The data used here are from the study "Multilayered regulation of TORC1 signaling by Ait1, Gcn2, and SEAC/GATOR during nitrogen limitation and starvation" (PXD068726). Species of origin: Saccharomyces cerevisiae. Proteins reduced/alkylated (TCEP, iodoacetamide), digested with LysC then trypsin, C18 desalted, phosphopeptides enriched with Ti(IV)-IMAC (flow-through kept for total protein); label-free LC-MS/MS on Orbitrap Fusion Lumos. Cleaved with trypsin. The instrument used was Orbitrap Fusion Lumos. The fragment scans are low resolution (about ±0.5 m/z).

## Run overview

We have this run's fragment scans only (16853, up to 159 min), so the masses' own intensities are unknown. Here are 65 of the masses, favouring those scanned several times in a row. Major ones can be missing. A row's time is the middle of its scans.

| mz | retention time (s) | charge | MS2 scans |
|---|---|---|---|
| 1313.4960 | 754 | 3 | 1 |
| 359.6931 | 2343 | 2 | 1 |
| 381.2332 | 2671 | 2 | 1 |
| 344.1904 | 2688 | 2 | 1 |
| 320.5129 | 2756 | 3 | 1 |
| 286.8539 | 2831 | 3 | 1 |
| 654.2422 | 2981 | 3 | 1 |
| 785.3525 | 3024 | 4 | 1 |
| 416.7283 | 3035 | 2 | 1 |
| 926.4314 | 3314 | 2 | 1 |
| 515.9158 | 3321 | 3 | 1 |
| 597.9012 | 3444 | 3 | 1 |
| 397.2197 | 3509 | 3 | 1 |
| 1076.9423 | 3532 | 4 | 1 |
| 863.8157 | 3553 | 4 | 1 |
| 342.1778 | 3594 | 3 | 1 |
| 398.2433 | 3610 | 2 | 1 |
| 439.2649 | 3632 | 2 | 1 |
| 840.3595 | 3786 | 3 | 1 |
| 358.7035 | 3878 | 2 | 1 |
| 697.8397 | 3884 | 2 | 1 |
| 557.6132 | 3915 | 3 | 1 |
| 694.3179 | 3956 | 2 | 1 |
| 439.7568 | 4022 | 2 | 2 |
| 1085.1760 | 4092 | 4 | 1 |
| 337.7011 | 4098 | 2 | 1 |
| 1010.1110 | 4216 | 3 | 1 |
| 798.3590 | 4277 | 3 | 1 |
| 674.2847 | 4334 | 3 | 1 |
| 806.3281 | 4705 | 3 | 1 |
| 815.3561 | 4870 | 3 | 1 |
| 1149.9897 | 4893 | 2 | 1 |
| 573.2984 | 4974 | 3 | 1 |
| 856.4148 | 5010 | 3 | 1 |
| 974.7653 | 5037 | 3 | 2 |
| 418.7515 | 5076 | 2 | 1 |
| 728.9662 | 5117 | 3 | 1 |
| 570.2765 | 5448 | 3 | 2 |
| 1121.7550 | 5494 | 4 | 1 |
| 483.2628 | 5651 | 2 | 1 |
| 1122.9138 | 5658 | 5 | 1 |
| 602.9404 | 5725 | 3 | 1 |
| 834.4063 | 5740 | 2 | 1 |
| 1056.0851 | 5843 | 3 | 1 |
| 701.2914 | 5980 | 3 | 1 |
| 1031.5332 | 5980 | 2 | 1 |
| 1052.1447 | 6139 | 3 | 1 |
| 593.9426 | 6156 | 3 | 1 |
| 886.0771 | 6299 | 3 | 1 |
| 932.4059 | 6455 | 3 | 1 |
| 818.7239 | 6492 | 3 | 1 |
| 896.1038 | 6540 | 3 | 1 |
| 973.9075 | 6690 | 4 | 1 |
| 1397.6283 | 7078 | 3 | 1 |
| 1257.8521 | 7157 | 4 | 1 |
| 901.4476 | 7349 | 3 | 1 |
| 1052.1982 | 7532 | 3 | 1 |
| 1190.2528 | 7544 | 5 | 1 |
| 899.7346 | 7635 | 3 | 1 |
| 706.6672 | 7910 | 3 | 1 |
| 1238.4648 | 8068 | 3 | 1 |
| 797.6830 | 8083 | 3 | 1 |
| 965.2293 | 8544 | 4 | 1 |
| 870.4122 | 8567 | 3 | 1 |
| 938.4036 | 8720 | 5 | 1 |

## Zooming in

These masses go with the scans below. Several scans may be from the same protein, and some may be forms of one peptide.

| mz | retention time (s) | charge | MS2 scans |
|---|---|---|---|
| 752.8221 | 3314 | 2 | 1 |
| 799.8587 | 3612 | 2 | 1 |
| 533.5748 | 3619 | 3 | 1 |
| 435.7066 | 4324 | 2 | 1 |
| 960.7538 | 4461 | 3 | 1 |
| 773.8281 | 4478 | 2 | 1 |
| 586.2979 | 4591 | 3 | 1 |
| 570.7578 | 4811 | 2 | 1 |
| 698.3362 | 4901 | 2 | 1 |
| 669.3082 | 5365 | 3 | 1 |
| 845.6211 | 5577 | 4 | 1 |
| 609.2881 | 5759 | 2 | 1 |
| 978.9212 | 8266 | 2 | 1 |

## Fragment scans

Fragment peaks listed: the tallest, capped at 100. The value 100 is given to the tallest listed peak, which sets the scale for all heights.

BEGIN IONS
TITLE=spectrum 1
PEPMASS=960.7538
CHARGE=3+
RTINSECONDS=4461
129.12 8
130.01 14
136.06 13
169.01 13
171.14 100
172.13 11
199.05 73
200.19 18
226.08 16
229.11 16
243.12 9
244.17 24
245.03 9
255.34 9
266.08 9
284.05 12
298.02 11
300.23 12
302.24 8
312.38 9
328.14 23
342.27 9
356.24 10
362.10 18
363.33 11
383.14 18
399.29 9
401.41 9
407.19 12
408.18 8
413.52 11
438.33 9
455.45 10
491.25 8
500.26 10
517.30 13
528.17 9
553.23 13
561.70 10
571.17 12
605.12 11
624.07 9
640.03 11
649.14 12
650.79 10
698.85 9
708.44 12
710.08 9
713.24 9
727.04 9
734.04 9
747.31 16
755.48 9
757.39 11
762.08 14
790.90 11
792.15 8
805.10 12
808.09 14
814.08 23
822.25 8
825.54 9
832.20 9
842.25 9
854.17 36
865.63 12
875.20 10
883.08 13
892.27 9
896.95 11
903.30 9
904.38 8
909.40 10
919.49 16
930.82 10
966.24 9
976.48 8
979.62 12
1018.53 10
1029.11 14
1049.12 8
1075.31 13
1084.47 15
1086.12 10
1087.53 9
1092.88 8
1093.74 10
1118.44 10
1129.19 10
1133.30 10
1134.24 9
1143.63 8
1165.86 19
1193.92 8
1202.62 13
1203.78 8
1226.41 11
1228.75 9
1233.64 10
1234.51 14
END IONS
Sequence: VVEATPEDGTAS(+79.97)SQKS(+79.97)TINAENENTK - 30%; else VVEATPEDGTASS(+79.97)QKS(+79.97)TINAENENTK - 20%; else VVEATPEDGT(+79.97)ASSQKS(+79.97)TINAENENTK - 15%; else VVEATPEDGTAS(+79.97)SQKST(+79.97)INAENENTK - 10%; else anything else - 25%
Positional isomers that this scan does not fully resolve.
Protein: Transcription factor SPN1 (SPN1, Q06505), if the peptide is right
Labelled peaks (first sequence):
- a2, 171.14
- b2, 199.05
- a3, 300.23
- b3, 328.14
- y3, 362.10
- b4, 399.29
- y4, 491.25
- b5, 500.26
- y5, 605.12
- b14 2+, 727.04
- b15 2+, 790.90
- b16-H3PO4 2+, 825.54
- y8, 919.49
- y10 or y20-H2O 2+, 1133.30

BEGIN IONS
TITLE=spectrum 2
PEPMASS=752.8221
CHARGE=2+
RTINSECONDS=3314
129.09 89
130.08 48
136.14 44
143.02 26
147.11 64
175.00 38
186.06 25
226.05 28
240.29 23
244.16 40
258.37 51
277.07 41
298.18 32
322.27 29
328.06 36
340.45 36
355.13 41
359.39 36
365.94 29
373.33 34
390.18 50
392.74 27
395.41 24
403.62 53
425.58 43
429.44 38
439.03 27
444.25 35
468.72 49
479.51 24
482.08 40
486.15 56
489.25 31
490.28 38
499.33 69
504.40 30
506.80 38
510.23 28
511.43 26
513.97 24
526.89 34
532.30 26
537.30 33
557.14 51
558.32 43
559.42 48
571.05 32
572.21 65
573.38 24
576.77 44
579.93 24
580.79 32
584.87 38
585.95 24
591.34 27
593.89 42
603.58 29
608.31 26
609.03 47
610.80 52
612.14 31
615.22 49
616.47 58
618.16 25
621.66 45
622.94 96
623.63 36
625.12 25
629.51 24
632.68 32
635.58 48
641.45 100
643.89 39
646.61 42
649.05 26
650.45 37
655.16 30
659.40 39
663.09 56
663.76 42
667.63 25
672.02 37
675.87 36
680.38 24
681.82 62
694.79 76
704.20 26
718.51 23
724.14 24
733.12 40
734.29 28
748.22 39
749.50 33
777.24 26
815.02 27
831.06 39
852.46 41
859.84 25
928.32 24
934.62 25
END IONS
Sequence: M(+15.99)EDKDITS(+79.97)VNEK - 55%; else M(+15.99)EDKDIT(+79.97)SVNEK - 40%
Positional isomers that this scan does not fully resolve.
Protein: Glycerophosphoinositol transporter 1 (GIT1, P25346)
Labelled peaks (first sequence):
- y1, 147.11
- b2, 277.07
- y3, 390.18
- y4, 489.25
- b5-NH3, 618.16
- y6-H3PO4, 659.40
- b6, 748.22

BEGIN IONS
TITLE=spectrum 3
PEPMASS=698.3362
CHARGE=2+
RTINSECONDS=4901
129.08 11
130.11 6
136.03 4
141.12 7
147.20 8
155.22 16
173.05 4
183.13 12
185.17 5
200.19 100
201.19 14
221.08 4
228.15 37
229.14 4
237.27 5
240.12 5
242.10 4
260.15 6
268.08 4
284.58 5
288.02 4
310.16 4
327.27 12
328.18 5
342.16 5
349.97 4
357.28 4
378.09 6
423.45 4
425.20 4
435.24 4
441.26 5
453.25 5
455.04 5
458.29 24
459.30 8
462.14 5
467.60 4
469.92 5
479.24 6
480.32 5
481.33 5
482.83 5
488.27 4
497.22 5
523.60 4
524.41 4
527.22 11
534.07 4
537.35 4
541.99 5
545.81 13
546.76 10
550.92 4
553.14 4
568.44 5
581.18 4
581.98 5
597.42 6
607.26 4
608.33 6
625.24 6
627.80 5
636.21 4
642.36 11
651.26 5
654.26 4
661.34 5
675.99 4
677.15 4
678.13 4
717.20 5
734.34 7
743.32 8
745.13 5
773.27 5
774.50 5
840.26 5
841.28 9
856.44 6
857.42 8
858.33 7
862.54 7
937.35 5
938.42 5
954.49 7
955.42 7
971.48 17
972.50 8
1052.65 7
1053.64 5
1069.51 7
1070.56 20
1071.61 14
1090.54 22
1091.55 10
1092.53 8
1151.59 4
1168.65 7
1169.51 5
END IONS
Sequence: NIVNNTDS(+79.97)PTLK - 95%
Protein: Guanine nucleotide exchange factor LTE1 (LTE1, P07866)
Labelled peaks:
- y1-H2O, 129.08
- y1, 147.20
- a2, 200.19
- b2, 228.15
- y2, 260.15
- b3-NH3, 310.16
- b3, 327.27
- y4, 458.29
- y4 13C, 459.30
- a5 or y5-H3PO4, 527.22
- b5-H2O, 537.35
- y5-H2O, 607.26
- y5-NH3, 608.33
- y5, 625.24
- y6-H3PO4, 642.36
- b8-H3PO4, 840.26
- y7, 841.28
- y8-H3PO4, 857.42
- y8, 955.42
- y9-H3PO4, 971.48
- y9-H3PO4 13C, 972.50
- y9, 1069.51
- y10-H3PO4, 1070.56
- y10-H3PO4 13C, 1071.61
- y10, 1168.65
- y10 13C, 1169.51

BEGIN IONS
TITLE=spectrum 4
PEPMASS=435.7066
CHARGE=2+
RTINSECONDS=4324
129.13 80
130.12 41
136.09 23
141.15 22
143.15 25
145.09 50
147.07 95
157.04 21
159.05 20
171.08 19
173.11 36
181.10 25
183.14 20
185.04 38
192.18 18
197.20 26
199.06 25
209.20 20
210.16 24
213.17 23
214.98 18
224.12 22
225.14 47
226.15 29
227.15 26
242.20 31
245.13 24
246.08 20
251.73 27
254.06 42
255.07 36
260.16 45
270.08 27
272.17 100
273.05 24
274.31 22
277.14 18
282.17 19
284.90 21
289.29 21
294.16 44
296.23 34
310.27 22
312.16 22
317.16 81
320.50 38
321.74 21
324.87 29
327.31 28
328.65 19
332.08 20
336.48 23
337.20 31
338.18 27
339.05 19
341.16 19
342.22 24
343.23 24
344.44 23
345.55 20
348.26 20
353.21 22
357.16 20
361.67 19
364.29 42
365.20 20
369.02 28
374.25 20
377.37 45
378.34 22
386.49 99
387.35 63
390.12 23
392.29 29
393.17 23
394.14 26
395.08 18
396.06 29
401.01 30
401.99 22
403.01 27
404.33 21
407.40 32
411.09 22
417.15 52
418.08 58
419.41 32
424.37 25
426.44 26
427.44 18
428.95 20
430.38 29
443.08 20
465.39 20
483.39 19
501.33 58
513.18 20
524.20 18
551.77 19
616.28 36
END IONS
Sequence: SS(+79.97)DAIGIK - 60%; else S(+79.97)SDAIGIK - 40%
Positional isomers that this scan does not fully resolve.
Protein: Guanine nucleotide exchange factor LTE1 (LTE1, P07866)
Labelled peaks (first sequence):
- y1, 147.07
- b2-H3PO4, 157.04
- y2-H2O, 242.20
- y2, 260.16
- y3, 317.16
- parent-H3PO4 2+, 386.49
- y5, 501.33
- b6-H3PO4, 513.18
- y6, 616.28

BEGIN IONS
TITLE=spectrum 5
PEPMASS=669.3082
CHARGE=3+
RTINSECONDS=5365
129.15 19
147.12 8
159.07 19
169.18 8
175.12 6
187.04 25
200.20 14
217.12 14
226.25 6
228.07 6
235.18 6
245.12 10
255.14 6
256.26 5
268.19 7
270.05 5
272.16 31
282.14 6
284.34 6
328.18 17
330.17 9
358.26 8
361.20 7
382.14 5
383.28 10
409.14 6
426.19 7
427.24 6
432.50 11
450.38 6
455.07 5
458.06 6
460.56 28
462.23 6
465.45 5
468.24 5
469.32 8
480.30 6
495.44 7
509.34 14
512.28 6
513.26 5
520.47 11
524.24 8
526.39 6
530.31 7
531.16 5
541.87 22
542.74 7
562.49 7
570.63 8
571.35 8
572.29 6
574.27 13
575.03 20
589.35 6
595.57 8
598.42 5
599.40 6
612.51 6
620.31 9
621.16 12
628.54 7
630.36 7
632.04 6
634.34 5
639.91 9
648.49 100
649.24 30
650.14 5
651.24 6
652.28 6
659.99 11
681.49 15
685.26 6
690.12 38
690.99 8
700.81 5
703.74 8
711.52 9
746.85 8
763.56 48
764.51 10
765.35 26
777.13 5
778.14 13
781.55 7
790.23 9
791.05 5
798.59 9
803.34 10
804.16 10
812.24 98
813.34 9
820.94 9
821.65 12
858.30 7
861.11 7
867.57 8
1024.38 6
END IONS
Sequence: DAVPFT(+79.97)PFNGDREAHPR - 99%
Protein: RNA polymerase II transcription factor B subunit 3 (TFB3, Q03290)
Labelled peaks:
- a2, 159.07
- y1, 175.12
- b2, 187.04
- y2, 272.16
- b4 or y6 2+, 383.28
- y3, 409.14
- y8 2+ or b8-H2O 2+, 469.32
- y4, 480.30
- b5-H2O, 512.28
- b5, 530.31
- b11 2+, 621.16
- y11 2+, 648.49
- y12-H3PO4 2+ or b12-H2O 2+, 690.12
- y13-H3PO4 2+ or b13 2+, 763.56
- y6, 765.35
- b7-H2O or b14-H2O 2+, 790.23
- y13 2+, 812.24
- b16-H3PO4 2+, 867.57

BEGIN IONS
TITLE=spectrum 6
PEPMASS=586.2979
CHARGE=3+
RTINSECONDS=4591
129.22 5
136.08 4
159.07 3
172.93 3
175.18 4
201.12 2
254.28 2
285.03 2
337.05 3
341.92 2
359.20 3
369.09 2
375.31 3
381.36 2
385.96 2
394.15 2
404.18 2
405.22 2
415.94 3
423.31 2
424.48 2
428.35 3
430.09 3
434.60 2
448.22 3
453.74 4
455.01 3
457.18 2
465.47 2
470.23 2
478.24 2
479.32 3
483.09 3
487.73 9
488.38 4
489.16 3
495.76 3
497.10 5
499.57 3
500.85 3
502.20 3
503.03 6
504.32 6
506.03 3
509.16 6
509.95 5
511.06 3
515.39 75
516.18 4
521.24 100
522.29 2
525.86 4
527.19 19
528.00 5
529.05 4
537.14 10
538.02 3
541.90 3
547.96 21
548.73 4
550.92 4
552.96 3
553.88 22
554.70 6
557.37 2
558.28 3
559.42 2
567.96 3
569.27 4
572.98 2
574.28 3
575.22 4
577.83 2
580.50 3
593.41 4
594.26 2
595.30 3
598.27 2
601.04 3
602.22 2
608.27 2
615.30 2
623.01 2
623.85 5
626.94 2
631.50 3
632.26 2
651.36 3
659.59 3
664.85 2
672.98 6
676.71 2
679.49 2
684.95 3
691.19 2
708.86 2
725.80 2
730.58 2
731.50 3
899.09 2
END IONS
Sequence: QAVVRPAS(+79.97)GRISIS(+79.97)R - 15%; else QAVVRPAS(+79.97)GRIS(+79.97)ISR - 10%; else anything else - 75%
Positional isomers that this scan does not fully resolve.
Protein: Guanine nucleotide exchange factor LTE1 (LTE1, P07866), if the peptide is right
Labelled peaks (first sequence):
- y1, 175.18
- y5-H3PO4, 557.37
- b6, 651.36

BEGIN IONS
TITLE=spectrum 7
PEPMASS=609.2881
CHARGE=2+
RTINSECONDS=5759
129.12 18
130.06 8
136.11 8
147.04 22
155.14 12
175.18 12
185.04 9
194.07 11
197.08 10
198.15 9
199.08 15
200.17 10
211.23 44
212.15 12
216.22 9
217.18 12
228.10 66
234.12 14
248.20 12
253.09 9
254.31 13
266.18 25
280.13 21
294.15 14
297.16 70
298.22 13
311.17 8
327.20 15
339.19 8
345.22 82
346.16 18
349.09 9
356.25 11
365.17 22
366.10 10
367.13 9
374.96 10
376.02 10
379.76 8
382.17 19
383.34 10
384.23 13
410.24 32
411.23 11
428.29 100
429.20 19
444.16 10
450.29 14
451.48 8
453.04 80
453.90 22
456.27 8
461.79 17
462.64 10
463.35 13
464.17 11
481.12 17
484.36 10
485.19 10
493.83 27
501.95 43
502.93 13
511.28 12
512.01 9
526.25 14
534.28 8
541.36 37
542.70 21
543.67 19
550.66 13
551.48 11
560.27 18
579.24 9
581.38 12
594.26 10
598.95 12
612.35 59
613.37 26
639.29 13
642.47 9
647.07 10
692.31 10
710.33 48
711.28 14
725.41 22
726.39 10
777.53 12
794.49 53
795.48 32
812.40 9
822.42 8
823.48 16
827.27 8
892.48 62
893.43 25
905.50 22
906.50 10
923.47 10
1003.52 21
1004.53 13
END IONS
Sequence: VQS(+79.97)IAIT(+79.97)PTK - 99%
Protein: Guanine nucleotide exchange factor LTE1 (LTE1, P07866)
Labelled peaks:
- y1-H2O, 129.12
- y1, 147.04
- b2-NH3, 211.23
- b2, 228.10
- y2, 248.20
- b3-H3PO4, 297.16
- y3, 345.22
- b4-H3PO4, 410.24
- b4-H3PO4 13C, 411.23
- y4-H3PO4, 428.29
- y4-H3PO4 13C, 429.20
- y4, 526.25
- y5-H3PO4, 541.36
- b5, 579.24
- b6-H3PO4, 594.26
- y6-H3PO4, 612.35
- y6-H3PO4 13C, 613.37
- y5, 639.29
- b6, 692.31
- y6, 710.33
- y6 13C, 711.28
- y7-H3PO4, 725.41
- y7-H3PO4 13C, 726.39
- y7, 823.48
- y8-H3PO4, 892.48
- y8-H3PO4 13C, 893.43

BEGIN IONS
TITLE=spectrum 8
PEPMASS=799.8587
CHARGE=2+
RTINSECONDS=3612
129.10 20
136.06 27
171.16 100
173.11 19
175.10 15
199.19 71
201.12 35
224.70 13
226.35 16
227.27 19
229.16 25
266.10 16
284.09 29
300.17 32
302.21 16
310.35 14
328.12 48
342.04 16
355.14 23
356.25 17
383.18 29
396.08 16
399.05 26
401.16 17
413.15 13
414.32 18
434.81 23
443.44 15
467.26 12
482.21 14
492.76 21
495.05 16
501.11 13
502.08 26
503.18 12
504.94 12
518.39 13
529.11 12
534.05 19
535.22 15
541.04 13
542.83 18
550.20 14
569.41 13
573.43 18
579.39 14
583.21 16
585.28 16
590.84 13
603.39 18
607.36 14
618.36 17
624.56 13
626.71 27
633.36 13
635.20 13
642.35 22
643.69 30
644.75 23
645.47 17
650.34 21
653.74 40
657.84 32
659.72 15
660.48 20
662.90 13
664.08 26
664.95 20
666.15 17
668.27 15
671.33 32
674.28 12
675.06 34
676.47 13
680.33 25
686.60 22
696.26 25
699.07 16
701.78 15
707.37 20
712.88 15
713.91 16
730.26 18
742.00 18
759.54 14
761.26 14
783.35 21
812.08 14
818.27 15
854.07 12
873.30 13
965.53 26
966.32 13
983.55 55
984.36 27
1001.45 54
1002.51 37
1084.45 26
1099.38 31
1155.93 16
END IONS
Sequence: VVEATPEDGTAS(+79.97)SQK - 55%; else VVEATPEDGTASS(+79.97)QK - 45%
Positional isomers that this scan does not fully resolve.
Protein: Transcription factor SPN1 (SPN1, Q06505)
Labelled peaks (first sequence):
- y1-H2O, 129.10
- a2, 171.16
- b2, 199.19
- a3, 300.17
- b3, 328.12
- b4, 399.05
- b5-H2O, 482.21
- y5-H3PO4 or y9 2+, 502.08
- y4, 529.11
- b6-H2O, 579.39
- y5-NH3, 583.21
- y6-H3PO4, 603.39
- y8, 873.30
- y10-H3PO4, 1001.45
- y10, 1099.38

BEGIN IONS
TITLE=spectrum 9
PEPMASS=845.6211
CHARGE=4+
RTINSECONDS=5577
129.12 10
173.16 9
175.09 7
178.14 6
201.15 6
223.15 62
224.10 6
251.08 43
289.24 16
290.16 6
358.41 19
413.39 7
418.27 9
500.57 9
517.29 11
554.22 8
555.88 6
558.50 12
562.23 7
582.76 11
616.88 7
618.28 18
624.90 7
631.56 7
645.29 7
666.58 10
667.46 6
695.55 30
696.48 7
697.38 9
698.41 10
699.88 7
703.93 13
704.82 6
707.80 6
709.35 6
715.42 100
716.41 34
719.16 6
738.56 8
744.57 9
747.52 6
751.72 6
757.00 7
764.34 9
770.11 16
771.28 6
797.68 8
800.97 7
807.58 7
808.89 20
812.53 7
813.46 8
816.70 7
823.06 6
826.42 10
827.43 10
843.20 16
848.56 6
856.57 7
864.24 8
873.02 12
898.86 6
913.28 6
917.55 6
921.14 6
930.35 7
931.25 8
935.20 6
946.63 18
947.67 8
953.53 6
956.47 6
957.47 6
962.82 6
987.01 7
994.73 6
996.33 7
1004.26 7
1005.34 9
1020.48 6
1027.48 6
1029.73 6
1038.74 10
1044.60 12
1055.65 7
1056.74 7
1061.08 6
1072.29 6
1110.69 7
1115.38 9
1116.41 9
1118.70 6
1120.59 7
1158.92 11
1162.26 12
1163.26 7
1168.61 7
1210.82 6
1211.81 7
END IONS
Sequence: HIS(+79.97)TDFSDDDLEKEEHNDQSLQ(+0.98)PTVENR - 35%; else HIS(+79.97)TDFSDDDLEKEEHN(+0.98)DQSLQPTVENR - 30%; else HIS(+79.97)TDFSDDDLEKEEHNDQ(+0.98)SLQPTVENR - 5%; else HISTDFS(+79.97)DDDLEKEEHNDQSLQPTVENR selected as M+1 - 5%; else anything else - 25%
Protein: Transcription factor SPN1 (SPN1, Q06505)
Labelled peaks (first sequence):
- y1, 175.09
- a2, 223.15
- b2, 251.08
- y2, 289.24
- y6 2+, 358.41
- y3, 418.27
- y4, 517.29
- b10-H3PO4 2+, 558.50
- y5, 618.28
- y6-H2O, 697.38
- y6-NH3 or b17 3+, 698.41
- y6, 715.42
- y6 13C, 716.41
- y13 2+, 770.11
- y7-H2O, 826.42
- y7-NH3, 827.43
- y9, 1044.60
- b18-H3PO4 2+, 1055.65
- b10-H3PO4, 1115.38
- b19 2+, 1168.61

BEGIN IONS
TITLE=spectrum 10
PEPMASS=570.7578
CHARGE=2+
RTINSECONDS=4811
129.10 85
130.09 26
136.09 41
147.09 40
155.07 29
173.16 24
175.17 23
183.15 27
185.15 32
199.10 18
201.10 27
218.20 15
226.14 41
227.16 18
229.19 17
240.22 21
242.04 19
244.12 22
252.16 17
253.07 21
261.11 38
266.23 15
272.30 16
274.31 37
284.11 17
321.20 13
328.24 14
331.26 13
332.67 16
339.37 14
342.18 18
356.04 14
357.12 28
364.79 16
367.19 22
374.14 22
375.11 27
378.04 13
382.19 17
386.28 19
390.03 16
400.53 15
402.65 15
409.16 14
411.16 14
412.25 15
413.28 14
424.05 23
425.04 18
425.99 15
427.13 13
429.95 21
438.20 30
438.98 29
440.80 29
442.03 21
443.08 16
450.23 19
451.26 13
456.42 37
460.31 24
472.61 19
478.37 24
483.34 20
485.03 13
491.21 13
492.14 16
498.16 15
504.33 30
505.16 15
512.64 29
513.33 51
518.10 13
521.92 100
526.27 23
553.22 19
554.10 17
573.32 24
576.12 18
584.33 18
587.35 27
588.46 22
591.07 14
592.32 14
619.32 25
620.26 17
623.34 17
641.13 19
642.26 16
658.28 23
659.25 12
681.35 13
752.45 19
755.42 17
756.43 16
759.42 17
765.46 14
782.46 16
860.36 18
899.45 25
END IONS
Sequence: S(+79.97)LTTAYYNK - 85%; else SLT(+79.97)TAYYNK - 10%
Positional isomers that this scan does not fully resolve.
Protein: Guanine nucleotide exchange factor LTE1 (LTE1, P07866)
Labelled peaks (first sequence):
- y1-H2O, 129.10
- imm(Y), 136.09
- y1, 147.09
- b2-H3PO4, 183.15
- a2, 253.07
- y2, 261.11
- b3-H3PO4, 284.11
- b3, 382.19
- y3, 424.05
- b5-H3PO4, 456.42
- parent-H3PO4 2+, 521.92
- y4, 587.35
- b6-H3PO4, 619.32
- y5, 658.28
- y5 13C, 659.25
- y6, 759.42
- y7, 860.36

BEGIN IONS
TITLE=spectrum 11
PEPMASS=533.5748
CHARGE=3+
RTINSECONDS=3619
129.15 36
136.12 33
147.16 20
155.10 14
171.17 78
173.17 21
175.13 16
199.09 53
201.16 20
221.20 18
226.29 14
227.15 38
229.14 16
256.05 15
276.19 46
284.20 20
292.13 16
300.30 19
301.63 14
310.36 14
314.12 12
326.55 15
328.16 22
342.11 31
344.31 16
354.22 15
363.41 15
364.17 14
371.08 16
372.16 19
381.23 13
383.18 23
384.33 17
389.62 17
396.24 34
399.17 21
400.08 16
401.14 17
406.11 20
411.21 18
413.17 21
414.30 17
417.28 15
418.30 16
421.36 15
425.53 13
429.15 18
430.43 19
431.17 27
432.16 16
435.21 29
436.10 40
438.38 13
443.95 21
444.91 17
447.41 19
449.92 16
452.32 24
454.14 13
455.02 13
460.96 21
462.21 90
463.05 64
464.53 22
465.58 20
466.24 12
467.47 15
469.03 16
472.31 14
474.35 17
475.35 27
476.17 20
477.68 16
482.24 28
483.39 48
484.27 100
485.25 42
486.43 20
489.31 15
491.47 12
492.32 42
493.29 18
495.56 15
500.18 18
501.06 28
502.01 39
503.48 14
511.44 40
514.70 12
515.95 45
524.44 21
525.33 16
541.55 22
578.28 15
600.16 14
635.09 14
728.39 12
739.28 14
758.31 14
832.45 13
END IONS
Sequence: VVEATPEDGTASS(+79.97)QK - 80%; else VVEATPEDGTAS(+79.97)SQK - 20%
Positional isomers that this scan does not fully resolve.
Protein: Transcription factor SPN1 (SPN1, Q06505)
Labelled peaks (first sequence):
- y1-H2O, 129.15
- y1, 147.16
- a2, 171.17
- b2, 199.09
- b3, 328.16
- b4, 399.17
- b8 2+, 421.36
- y4-H3PO4, 431.17
- b9 2+, 449.92
- b5 or b10 2+, 500.18
- y9 2+, 502.01
- y5, 600.16
- y7, 758.31

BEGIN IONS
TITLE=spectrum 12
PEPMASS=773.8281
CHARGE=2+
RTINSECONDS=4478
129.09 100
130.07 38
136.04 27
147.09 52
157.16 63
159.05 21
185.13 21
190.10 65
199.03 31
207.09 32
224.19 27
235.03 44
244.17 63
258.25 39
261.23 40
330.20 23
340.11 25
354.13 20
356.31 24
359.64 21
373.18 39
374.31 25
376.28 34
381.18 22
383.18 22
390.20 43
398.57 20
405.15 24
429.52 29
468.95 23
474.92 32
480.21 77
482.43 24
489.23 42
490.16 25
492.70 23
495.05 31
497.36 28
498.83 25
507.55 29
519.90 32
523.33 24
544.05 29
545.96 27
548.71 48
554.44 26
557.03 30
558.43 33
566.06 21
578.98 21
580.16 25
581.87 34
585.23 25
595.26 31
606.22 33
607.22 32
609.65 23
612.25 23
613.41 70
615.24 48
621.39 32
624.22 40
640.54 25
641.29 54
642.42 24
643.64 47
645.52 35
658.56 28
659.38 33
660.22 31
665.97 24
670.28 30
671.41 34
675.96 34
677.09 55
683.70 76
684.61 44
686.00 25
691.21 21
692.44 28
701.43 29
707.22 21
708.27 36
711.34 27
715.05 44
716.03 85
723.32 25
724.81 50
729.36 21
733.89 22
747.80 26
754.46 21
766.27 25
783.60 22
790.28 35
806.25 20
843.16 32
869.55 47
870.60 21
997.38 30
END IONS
Sequence: (+42.01)-M(+15.99)EDKDITS(+79.97)VNEK - 55%; else (+42.01)-M(+15.99)EDKDIT(+79.97)SVNEK - 25%; else anything else - 20%
Positional isomers that this scan does not fully resolve.
Protein: Glycerophosphoinositol transporter 1 (GIT1, P25346), if the peptide is right
Labelled peaks (first sequence):
- y1-H2O, 129.09
- y1, 147.09
- b1, 190.10
- y3, 390.20
- y4, 489.23
- y6-H3PO4, 659.38
- b5, 677.09
- parent-H3PO4 2+, 724.81
- b6, 790.28

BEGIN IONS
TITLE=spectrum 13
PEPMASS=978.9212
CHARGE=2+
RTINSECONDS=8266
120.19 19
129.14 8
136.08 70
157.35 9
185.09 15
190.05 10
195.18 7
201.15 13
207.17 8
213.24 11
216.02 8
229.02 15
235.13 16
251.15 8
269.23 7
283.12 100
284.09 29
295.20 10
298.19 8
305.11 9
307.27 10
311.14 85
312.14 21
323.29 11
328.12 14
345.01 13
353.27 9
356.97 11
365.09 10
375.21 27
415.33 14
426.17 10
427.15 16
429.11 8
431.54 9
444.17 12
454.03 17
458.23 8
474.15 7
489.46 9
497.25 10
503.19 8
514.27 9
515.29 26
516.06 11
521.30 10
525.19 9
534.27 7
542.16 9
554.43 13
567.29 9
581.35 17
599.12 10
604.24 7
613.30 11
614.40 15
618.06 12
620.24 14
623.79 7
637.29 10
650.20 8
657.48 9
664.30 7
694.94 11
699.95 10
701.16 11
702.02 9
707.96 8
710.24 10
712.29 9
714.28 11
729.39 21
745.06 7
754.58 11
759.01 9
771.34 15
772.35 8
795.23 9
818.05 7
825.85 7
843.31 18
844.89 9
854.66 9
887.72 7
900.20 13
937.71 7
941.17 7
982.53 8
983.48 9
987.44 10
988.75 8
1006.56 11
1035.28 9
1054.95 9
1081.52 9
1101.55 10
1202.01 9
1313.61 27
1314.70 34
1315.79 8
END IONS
Sequence: YFFSPDDGSIDVAS(+79.97)PMK selected as M+1 - 99%
Protein: Guanine nucleotide exchange factor LTE1 (LTE1, P07866)
Labelled peaks:
- imm(F), 120.19
- y1-H2O, 129.14
- a2, 283.12
- b2, 311.14
- y3, 375.21
- y4-H3PO4, 444.17
- b3, 458.23
- y9 2+, 514.27
- y5-H3PO4, 515.29
- y4-NH3, 525.19
- y4, 542.16
- y5, 613.30
- y6-H3PO4 or a5, 614.40
- y6, 712.29
- y7-H3PO4 or a6, 729.39
- y11-H3PO4, 1101.55
- y13-H3PO4, 1313.61
- y12, 1314.70
- y12 13C, 1315.79

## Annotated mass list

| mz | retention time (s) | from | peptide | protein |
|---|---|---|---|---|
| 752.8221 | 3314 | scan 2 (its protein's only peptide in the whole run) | M(+15.99)EDKDITS(+79.97)VNEK (site uncertain) | GIT1 (rests on one peptide) |
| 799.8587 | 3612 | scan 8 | VVEATPEDGTAS(+79.97)SQK (site uncertain) | SPN1 |
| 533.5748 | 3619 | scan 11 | VVEATPEDGTASS(+79.97)QK (site uncertain) | SPN1 |
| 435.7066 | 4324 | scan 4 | SS(+79.97)DAIGIK (site uncertain) | LTE1 |
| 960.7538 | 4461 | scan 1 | VVEATPEDGTAS(+79.97)SQKS(+79.97)TINAENENTK (only a guess) | SPN1, if the peptide is right |
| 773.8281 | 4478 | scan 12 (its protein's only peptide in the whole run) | (+42.01)-M(+15.99)EDKDITS(+79.97)VNEK (uncertain) | GIT1, if the peptide is right (rests on one peptide) |
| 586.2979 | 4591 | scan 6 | QAVVRPAS(+79.97)GRISIS(+79.97)R (only a guess) | LTE1, if the peptide is right |
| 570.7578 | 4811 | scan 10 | S(+79.97)LTTAYYNK (site uncertain) | LTE1 |
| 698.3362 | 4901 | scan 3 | NIVNNTDS(+79.97)PTLK | LTE1 |
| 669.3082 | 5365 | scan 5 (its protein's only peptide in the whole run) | DAVPFT(+79.97)PFNGDREAHPR | TFB3 (rests on one peptide) |
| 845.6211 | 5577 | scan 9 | HIS(+79.97)TDFSDDDLEKEEHNDQSLQ(+0.98)PTVENR (modification uncertain) | SPN1 |
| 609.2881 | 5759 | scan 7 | VQS(+79.97)IAIT(+79.97)PTK | LTE1 |
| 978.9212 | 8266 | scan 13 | YFFSPDDGSIDVAS(+79.97)PMK selected as M+1 | LTE1 |

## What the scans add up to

- Scans 3, 4, 7, 10 and 13: 5 peptides of Guanine nucleotide exchange factor LTE1 (LTE1, P07866). These scans cover residues 559-567, 682-693, 787-796, 966-982 and 1080-1087 of its 1435 residues. Scan 6 may belong here too.
- Scans 8, 9 and 11: 2 peptides of Transcription factor SPN1 (SPN1, Q06505). These scans cover residues 11-25 and 83-110 of its 410 residues. Scan 1 may belong here too.